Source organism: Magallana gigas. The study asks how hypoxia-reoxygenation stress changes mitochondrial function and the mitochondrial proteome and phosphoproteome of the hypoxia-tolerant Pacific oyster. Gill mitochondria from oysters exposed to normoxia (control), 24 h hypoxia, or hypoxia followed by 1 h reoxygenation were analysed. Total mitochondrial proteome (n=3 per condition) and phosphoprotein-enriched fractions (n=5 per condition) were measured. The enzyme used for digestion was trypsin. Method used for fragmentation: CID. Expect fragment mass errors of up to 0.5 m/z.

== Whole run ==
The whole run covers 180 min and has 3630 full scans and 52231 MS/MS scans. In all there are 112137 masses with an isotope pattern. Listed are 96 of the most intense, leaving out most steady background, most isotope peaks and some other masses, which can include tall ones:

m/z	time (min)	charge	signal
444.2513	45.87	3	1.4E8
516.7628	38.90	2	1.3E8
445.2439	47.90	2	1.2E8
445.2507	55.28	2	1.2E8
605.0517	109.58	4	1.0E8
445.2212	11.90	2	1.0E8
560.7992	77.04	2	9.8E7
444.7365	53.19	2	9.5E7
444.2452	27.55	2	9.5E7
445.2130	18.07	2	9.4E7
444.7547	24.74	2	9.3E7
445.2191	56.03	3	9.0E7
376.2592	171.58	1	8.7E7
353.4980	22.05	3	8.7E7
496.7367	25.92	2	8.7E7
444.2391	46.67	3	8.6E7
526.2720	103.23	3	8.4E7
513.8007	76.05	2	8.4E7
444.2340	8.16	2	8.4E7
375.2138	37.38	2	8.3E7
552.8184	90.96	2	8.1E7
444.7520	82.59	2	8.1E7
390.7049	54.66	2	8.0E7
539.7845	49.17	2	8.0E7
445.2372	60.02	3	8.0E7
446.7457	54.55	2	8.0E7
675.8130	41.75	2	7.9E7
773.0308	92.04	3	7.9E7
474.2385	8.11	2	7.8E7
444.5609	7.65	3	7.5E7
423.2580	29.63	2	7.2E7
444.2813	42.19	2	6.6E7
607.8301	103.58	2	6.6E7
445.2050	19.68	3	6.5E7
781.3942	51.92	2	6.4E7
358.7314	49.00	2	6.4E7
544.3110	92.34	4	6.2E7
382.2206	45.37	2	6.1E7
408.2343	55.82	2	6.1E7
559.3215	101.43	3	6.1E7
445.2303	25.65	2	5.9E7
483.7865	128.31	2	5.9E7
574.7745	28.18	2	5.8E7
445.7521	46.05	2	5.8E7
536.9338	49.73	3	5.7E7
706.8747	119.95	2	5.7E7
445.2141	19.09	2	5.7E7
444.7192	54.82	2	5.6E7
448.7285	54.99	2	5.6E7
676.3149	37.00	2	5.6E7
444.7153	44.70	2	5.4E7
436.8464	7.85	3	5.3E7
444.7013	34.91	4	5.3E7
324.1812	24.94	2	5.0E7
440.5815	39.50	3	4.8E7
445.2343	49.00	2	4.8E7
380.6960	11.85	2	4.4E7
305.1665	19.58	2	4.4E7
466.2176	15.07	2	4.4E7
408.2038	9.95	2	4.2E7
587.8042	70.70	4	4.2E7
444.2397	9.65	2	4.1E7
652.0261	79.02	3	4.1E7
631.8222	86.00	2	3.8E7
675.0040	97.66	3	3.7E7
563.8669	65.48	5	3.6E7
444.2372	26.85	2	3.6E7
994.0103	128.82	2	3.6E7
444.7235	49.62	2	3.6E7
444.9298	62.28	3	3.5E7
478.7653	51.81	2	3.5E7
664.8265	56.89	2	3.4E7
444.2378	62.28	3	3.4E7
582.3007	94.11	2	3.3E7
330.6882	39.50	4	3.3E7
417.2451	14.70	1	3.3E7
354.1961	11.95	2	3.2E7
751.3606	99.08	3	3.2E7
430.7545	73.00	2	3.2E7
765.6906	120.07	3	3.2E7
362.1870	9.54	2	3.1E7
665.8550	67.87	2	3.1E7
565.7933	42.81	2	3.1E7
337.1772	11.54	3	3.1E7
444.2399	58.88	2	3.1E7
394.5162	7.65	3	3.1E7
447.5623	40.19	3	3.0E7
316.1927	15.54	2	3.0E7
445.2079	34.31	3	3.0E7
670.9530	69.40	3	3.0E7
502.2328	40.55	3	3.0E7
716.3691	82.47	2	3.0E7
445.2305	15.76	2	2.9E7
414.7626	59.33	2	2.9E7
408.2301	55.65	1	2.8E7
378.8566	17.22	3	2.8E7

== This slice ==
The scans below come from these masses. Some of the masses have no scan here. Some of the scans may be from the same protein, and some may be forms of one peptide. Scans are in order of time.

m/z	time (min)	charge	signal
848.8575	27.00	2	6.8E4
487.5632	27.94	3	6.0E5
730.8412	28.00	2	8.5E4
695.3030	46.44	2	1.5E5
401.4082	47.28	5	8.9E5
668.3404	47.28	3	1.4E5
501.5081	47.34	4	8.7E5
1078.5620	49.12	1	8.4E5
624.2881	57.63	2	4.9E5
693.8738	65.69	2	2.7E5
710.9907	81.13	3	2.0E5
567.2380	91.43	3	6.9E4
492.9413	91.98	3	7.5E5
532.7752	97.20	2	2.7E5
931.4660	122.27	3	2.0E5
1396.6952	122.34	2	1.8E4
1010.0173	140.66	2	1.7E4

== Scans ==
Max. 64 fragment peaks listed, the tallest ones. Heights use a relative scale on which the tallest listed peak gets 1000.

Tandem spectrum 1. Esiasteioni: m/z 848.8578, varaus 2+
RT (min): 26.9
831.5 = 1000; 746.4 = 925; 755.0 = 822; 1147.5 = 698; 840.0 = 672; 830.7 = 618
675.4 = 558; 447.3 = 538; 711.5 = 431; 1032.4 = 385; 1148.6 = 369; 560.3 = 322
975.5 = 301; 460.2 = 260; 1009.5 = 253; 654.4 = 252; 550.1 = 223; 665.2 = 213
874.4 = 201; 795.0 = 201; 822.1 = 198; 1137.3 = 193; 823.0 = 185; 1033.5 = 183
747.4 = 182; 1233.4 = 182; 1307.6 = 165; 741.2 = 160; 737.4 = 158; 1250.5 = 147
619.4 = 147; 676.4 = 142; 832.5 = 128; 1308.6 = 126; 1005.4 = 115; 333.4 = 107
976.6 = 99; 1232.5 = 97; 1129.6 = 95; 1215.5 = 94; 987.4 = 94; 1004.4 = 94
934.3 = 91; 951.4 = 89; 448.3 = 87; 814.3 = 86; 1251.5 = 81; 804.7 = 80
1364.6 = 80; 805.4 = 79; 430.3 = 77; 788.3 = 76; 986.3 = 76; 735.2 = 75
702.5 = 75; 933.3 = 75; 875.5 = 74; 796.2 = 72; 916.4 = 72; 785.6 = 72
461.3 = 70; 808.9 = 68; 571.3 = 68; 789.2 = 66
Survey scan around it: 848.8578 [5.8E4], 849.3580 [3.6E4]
Possible peptides: {"STSNC[+57.0215]NGTEADINADK": 0.99}
Marked peaks: 447.3 y4, 560.3 y5, 675.4 y6, 746.4 y7, 1033.5 y10, 1147.5 y11, 1307.6 y12, 654.4 y12++, 711.5 y13++, 755.0 y14++, 550.1 b5, 951.4 b9, 1137.3 b11, 1250.5 b12, 1364.6 b13, 430.3 y4-NH3, 702.5 y13-H2O++, 933.3 b9-H2O, 934.3 b9-NH3, 1004.4 b10-H2O, 1005.4 b10-NH3, 1232.5 b12-H2O, 1233.4 b12-NH3, 840.0 precursor-H2O++, 448.3 y4 isotope, 676.4 y6 isotope, 747.4 y7 isotope, 1148.6 y11 isotope, 1251.5 b12 isotope, 1308.6 y12 isotope

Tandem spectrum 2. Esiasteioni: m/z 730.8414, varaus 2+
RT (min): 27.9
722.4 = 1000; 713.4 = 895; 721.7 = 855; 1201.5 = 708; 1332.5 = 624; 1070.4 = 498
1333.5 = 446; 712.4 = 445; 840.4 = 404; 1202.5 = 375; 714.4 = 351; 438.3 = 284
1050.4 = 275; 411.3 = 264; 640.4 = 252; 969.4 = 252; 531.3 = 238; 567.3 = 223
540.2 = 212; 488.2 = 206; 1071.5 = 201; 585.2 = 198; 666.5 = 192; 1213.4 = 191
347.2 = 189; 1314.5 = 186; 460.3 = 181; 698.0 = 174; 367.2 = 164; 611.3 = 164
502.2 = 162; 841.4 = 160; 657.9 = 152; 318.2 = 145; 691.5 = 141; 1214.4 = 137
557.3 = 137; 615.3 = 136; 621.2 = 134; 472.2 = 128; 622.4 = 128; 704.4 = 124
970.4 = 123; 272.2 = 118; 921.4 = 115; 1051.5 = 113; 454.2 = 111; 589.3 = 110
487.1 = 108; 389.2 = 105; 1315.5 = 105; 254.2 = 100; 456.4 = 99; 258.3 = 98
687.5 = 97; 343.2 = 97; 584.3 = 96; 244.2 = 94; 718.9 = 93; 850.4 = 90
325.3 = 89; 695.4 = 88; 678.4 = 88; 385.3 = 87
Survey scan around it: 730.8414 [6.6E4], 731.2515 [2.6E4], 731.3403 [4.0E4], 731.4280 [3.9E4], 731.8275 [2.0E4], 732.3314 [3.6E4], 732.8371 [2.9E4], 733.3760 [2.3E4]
Possible peptides: {"KMMTETQAEYTK": 0.99}
Marked peaks: 411.3 y3, 540.2 y4, 611.3 y5, 840.4 y7, 969.4 y8, 1070.4 y9, 1201.5 y10, 1332.5 y11, 621.2 b5, 850.4 b7, 921.4 b8, 1050.4 b9, 1213.4 b10, 1314.5 b11, 657.9 b11++ or y11-H2O++, 721.7 precursor-H2O++, 841.4 y7 isotope, 970.4 y8 isotope, 1051.5 b9 isotope, 1071.5 y9 isotope, 1202.5 y10 isotope, 1214.4 b10 isotope, 1333.5 y11 isotope

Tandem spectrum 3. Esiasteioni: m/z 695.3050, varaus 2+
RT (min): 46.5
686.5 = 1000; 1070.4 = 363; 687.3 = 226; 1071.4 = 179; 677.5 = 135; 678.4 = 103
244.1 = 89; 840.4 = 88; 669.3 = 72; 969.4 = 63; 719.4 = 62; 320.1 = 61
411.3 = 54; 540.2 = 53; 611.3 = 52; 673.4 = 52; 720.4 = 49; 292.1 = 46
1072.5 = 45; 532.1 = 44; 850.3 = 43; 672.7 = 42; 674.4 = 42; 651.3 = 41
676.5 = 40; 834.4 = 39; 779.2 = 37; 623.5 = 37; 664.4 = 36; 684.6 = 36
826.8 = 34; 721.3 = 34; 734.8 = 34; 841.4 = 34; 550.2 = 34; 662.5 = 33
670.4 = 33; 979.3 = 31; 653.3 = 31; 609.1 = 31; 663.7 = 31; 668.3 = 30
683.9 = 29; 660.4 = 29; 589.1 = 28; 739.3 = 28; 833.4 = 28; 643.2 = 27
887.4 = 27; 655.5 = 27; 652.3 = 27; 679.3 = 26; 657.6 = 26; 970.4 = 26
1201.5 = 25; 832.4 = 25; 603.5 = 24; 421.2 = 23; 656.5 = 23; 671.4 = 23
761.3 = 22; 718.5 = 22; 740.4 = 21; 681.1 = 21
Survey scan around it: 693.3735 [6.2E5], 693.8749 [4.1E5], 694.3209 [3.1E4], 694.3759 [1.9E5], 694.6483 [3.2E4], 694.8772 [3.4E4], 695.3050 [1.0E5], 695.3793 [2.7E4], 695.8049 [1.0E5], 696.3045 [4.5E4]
Relative to scan 2, this peptide measures about 71.07 Da lighter. Recurring here: that scan's y3, y4, y5, y7, y8, y9 and y10. Moved by the same mass: scan 2's b5 to 550.2 (b4 here), b7 to 779.2 (b6 here), b8 to 850.3 (b7 here), b9 to 979.3 (b8 here).
Possible peptides: {"[+57.0215]-MMTETQAEYTK": 0.80, "M[+57.0215]MTETQAEYTK": 0.10}
Marked peaks (first sequence): 411.3 y3, 540.2 y4, 611.3 y5, 739.3 y6, 840.4 y7, 969.4 y8, 1070.4 y9, 1201.5 y10, 320.1 b2, 421.2 b3, 550.2 b4, 651.3 b5, 779.2 b6, 850.3 b7, 979.3 b8, 532.1 b4-H2O, 761.3 b6-H2O, 292.1 a2, 686.5 precursor-H2O++, 841.4 y7 isotope, 970.4 y8 isotope, 1071.4 y9 isotope

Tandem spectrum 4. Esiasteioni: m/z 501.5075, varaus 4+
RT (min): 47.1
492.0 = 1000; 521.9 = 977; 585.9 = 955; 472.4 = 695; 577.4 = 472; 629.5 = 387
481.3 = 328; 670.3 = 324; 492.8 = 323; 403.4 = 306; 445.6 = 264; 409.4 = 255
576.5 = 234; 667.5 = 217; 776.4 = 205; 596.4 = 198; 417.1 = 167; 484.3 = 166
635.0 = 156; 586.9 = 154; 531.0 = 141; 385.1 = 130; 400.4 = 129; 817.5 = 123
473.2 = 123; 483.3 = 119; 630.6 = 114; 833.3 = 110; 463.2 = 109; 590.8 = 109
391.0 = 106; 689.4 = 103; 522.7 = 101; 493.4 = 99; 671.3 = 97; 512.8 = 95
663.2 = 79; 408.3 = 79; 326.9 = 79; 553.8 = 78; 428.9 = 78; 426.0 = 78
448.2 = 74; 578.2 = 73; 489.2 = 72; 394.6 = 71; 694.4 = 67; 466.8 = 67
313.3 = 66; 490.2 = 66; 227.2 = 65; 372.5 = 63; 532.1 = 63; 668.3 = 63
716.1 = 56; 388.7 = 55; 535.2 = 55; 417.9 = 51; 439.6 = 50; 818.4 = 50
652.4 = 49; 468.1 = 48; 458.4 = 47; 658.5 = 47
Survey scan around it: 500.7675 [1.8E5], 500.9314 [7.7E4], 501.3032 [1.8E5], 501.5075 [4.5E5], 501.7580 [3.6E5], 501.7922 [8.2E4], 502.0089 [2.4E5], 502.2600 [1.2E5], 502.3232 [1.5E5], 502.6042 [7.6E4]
Possible peptides: {"TDKPDLYQVSISDEHKK": 0.99}
Marked peaks: 472.4 y8++, 521.9 y9++, 585.9 y10++, 667.5 y11++, 445.6 y11+++, 483.3 y12+++, 596.4 y15+++, 635.0 y16+++, 670.3 b6, 833.3 b7, 481.3 b8++, 531.0 b9++, 652.4 b6-H2O, 671.3 b6 isotope

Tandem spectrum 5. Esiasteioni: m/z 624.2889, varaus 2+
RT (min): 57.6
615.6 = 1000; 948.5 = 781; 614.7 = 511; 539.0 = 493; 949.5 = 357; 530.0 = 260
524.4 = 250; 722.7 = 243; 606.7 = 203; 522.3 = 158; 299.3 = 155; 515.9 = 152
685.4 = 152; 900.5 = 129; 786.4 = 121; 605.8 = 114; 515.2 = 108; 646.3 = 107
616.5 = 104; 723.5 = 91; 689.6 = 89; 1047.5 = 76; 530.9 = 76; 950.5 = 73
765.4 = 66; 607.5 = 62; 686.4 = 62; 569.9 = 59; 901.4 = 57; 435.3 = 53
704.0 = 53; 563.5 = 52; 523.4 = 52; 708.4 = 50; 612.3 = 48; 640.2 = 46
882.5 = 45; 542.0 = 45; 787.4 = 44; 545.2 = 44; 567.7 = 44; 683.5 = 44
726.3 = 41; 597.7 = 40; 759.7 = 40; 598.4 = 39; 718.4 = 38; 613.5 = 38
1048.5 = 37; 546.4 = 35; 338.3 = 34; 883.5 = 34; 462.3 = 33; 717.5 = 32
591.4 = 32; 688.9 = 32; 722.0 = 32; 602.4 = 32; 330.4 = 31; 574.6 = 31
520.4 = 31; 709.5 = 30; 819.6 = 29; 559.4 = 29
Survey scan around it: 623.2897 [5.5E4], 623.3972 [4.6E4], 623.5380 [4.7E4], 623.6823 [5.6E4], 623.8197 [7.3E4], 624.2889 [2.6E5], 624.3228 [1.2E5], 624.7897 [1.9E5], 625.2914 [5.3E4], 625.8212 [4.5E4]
Possible peptides: {"LSFNTYSC[+57.0215]QK": 0.99}
Marked peaks: 435.3 y3, 522.3 y4, 685.4 y5, 786.4 y6, 900.5 y7, 1047.5 y8, 524.4 y8++, 462.3 b4, 563.5 b5, 726.3 b6, 882.5 y7-H2O, 708.4 b6-H2O, 615.6 precursor-H2O++, 523.4 y4 isotope, 686.4 y5 isotope, 787.4 y6 isotope, 901.4 y7 isotope, 1048.5 y8 isotope

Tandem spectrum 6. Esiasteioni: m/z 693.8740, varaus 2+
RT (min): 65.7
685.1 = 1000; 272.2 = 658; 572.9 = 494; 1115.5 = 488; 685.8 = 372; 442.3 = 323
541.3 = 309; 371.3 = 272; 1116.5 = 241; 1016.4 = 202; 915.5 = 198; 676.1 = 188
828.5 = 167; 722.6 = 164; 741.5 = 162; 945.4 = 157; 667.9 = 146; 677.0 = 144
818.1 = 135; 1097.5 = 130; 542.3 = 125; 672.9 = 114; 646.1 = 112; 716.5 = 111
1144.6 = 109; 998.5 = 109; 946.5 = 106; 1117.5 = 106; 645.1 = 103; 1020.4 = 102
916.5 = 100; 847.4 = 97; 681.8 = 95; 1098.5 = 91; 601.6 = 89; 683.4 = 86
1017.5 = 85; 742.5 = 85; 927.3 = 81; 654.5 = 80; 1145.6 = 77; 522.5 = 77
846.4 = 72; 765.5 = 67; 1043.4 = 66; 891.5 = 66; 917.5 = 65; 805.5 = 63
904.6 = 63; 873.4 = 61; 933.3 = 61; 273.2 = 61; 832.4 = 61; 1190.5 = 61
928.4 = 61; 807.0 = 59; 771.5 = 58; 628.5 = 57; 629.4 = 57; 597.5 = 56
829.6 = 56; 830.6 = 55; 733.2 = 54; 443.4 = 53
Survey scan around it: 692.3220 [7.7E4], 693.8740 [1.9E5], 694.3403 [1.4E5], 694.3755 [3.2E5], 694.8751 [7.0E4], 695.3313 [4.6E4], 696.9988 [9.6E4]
Possible peptides: {"IETQC[+71.0371]SIVAVPR": 0.90}
Marked peaks: 272.2 y2, 371.3 y3, 442.3 y4, 541.3 y5, 654.5 y6, 741.5 y7, 915.5 y8, 1043.4 y9, 522.5 y9++, 1144.6 y10, 572.9 y10++, 646.1 b5, 733.2 b6, 846.4 b7, 945.4 b8, 1016.4 b9, 1115.5 b10, 828.5 b7-H2O, 927.3 b8-H2O, 998.5 b9-H2O, 1097.5 b10-H2O, 685.1 precursor-H2O++, 443.4 y4 isotope, 542.3 y5 isotope, 742.5 y7 isotope, 829.6 b7-H2O isotope, 916.5 y8 isotope, 946.5 b8 isotope, 1017.5 b9 isotope, 1116.5 b10 isotope, 1145.6 y10 isotope

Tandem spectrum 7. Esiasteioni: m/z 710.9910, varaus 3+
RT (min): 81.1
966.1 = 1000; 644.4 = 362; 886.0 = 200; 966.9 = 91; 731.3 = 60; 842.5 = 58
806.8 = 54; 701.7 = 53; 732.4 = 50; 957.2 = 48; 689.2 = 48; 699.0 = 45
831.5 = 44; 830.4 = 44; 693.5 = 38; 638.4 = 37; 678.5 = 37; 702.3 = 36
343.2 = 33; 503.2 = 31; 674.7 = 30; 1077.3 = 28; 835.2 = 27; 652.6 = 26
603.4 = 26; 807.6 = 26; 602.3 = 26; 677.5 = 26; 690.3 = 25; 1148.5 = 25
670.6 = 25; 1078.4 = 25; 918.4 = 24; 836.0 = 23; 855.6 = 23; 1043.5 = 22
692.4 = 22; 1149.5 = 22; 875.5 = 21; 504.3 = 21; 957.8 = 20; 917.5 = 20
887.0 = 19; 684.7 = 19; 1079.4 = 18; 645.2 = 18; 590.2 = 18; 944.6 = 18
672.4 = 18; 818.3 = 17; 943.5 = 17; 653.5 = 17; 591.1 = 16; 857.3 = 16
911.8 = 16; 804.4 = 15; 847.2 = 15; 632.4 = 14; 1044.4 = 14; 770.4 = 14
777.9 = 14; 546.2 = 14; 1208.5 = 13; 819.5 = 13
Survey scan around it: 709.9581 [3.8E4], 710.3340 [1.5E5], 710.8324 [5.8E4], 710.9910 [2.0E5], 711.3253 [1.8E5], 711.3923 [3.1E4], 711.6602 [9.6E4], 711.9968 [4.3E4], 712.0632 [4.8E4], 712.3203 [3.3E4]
Possible peptides: {"TVC[+57.0215]SAC[+57.0215]LQDYSTLNSHFK": 0.90}
Marked peaks: 806.8 y13++, 886.0 y15++, 966.1 y16++, 644.4 y16+++, 343.2 b3-H2O

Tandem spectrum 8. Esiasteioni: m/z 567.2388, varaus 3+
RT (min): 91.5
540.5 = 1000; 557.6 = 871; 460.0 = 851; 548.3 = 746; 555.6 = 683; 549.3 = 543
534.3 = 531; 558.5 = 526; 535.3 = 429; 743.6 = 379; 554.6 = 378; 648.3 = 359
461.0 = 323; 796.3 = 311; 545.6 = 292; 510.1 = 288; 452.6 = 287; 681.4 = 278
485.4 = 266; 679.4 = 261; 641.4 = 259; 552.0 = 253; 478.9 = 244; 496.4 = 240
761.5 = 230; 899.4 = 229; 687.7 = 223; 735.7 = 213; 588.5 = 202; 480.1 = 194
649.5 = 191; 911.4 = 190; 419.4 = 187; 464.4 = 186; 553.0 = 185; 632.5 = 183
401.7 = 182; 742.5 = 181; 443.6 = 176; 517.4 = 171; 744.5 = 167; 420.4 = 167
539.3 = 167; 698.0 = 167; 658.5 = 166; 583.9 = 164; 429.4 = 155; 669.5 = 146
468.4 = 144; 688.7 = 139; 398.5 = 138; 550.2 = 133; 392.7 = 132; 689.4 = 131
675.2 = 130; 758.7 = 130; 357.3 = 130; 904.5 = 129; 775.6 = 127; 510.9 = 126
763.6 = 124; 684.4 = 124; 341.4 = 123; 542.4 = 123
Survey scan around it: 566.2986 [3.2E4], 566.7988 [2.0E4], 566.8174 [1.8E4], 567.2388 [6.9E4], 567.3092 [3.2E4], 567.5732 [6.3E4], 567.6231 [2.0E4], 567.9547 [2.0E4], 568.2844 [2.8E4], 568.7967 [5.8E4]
Possible peptides: {"EREENMDDFDLMR": 0.99}
Marked peaks: 419.4 y3, 534.3 y4, 681.4 y5, 796.3 y6, 911.4 y7, 904.5 b7, 510.1 b8++, 583.9 b9++, 698.0 b11++, 763.6 b12++, 641.4 b10++ or b5-NH3

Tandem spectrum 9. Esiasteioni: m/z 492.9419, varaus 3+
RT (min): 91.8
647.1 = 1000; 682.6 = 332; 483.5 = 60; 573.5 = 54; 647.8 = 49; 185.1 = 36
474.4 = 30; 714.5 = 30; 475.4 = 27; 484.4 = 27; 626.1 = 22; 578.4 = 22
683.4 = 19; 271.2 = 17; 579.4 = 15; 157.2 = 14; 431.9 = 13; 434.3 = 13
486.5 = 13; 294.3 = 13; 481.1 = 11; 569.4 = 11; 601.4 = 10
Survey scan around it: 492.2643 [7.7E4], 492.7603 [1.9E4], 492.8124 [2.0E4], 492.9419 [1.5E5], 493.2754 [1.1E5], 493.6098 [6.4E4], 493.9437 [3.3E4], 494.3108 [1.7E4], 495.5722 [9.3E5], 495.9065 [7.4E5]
Possible peptides: {"IAFYDGLKPLPDK": 0.90}
Marked peaks: 573.5 y10++, 647.1 y11++, 682.6 y12++, 185.1 b2

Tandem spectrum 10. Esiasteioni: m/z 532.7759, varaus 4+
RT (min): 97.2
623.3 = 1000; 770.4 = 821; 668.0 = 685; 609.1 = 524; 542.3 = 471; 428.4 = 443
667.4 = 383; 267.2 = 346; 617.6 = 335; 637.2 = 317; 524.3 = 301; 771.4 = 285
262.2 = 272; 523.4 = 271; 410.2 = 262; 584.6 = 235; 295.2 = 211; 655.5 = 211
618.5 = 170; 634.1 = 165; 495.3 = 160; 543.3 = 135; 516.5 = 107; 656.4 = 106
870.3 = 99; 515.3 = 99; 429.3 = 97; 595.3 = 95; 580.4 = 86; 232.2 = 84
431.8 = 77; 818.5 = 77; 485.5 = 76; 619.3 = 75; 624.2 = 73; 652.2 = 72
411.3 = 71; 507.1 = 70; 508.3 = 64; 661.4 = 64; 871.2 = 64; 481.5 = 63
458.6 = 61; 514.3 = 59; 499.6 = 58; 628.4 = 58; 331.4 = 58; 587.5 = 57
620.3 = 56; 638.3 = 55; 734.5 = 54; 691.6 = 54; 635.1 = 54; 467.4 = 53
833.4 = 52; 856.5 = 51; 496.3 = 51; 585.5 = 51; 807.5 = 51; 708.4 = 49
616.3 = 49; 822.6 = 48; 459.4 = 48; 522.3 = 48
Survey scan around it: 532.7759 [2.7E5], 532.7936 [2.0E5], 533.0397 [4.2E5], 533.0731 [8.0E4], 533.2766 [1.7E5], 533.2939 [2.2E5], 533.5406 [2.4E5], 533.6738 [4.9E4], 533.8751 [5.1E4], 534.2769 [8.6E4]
Possible peptides: no confident match

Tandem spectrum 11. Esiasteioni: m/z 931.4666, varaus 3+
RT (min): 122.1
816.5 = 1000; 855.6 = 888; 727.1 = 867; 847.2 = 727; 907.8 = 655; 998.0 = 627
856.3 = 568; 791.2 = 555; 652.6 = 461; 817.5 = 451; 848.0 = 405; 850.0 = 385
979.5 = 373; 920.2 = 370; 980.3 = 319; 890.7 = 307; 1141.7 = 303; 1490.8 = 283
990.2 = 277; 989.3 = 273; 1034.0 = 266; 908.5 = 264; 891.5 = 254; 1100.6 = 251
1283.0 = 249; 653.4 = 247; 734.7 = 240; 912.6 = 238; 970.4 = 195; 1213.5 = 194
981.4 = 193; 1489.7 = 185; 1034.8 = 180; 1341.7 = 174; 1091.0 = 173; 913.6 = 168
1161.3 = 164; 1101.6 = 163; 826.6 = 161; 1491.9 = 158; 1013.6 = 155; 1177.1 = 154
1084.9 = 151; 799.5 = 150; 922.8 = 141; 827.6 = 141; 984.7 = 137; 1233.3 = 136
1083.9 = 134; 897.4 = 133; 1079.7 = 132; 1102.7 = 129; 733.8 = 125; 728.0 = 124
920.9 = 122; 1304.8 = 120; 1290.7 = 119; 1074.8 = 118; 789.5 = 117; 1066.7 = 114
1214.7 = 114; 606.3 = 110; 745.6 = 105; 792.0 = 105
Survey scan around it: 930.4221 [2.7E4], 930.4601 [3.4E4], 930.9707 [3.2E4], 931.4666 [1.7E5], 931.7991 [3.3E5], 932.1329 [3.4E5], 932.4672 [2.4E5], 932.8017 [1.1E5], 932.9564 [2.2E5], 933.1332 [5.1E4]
Possible peptides: {"TLISPEGTITSPEYPNLYPLNANC[+57.0215]K": 0.90}
Marked peaks: 606.3 y5, 816.5 y7, 979.5 y8, 652.6 y11++, 733.8 y12++, 847.2 y14++, 890.7 y15++, 998.0 y17++, 1233.3 y22++, 799.5 b8, 912.6 b9, 1013.6 b10, 1100.6 b11, 1489.7 b14, 745.6 b14++, 907.8 b17++, 817.5 y7 isotope, 913.6 b9 isotope, 1101.6 b11 isotope

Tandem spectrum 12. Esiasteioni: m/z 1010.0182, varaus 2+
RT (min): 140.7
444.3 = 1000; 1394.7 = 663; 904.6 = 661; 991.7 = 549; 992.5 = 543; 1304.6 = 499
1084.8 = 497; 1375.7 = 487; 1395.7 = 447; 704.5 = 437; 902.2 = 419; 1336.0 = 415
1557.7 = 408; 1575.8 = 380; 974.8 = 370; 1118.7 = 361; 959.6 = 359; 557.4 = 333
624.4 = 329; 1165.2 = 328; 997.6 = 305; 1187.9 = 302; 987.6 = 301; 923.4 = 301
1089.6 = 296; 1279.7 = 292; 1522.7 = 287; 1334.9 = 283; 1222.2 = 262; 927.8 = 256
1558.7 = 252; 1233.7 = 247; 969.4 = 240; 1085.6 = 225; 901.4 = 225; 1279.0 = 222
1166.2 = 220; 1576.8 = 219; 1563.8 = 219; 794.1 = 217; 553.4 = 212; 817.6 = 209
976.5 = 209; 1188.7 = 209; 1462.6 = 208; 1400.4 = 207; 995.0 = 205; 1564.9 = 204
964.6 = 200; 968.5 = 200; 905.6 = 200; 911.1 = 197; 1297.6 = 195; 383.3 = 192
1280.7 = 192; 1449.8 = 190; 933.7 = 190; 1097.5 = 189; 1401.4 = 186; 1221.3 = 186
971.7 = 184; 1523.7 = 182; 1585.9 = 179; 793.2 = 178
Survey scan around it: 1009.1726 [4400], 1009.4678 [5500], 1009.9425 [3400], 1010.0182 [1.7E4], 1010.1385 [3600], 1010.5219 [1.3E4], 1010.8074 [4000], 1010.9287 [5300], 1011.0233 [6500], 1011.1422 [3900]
Possible peptides: {"TPQENDTDTLSLFLPISK": 0.99}
Marked peaks: 444.3 y4, 557.4 y5, 704.5 y6, 817.6 y7, 904.6 y8, 1118.7 y10, 1233.7 y11, 1334.9 y12, 1449.8 y13, 1563.8 y14, 911.1 y16++, 959.6 y17++, 901.4 b8, 1462.6 b13, 1575.8 b14, 553.4 b5-NH3, 1097.5 b10-H2O, 1297.6 b12-H2O, 905.6 y8 isotope, 1564.9 y14 isotope, 1576.8 b14 isotope

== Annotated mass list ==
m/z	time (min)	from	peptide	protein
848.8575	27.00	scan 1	STSNC[+57.0215]NGTEADINADK	Tetraspanin (K1QBC6)
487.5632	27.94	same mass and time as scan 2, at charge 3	KMMTETQAEYTK	Tetraspanin (K1QBC6)
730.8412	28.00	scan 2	KMMTETQAEYTK	Tetraspanin (K1QBC6)
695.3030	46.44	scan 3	[+57.0215]-MMTETQAEYTK (site uncertain)	Tetraspanin (K1QBC6)
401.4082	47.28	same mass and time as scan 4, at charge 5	TDKPDLYQVSISDEHKK	Translocon-associated protein subunit delta (K1RCT2)
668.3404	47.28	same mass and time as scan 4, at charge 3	TDKPDLYQVSISDEHKK	Translocon-associated protein subunit delta (K1RCT2)
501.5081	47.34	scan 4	TDKPDLYQVSISDEHKK	Translocon-associated protein subunit delta (K1RCT2)
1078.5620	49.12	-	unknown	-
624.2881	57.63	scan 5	LSFNTYSC[+57.0215]QK	CUB domain-containing protein (A0A8W8LD51)
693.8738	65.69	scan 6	IETQC[+71.0371]SIVAVPR	CUB domain-containing protein (A0A8W8LD51)
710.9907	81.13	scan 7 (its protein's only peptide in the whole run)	TVC[+57.0215]SAC[+57.0215]LQDYSTLNSHFK	Osteopetrosis-associated transmembrane protein 1 (A0A8W8JD98) (rests on one peptide)
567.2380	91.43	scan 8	EREENMDDFDLMR	Protein MIX23 (A0A8W8J305)
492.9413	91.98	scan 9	IAFYDGLKPLPDK	CUB domain-containing protein (A0A8W8LD51)
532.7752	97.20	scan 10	unknown	-
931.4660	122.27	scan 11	TLISPEGTITSPEYPNLYPLNANC[+57.0215]K	CUB domain-containing protein (A0A8W8LD51)
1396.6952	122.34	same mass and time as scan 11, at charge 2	TLISPEGTITSPEYPNLYPLNANC[+57.0215]K	CUB domain-containing protein (A0A8W8LD51)
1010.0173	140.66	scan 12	TPQENDTDTLSLFLPISK	Complex I assembly factor TIMMDC1, mitochondrial (A0A8W8M592)

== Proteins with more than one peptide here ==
- Scans 1, 2 and 3: 3 peptides of Tetraspanin (CGI_10010785, K1QBC6, Magallana gigas). These scans cover residues 116-127 and 173-188 of its 241 residues.
- Scans 5, 6, 9 and 11: 4 peptides of CUB domain-containing protein (A0A8W8LD51, Magallana gigas). These scans cover residues 32-44, 107-118, 207-231 and 420-429 of its 516 residues.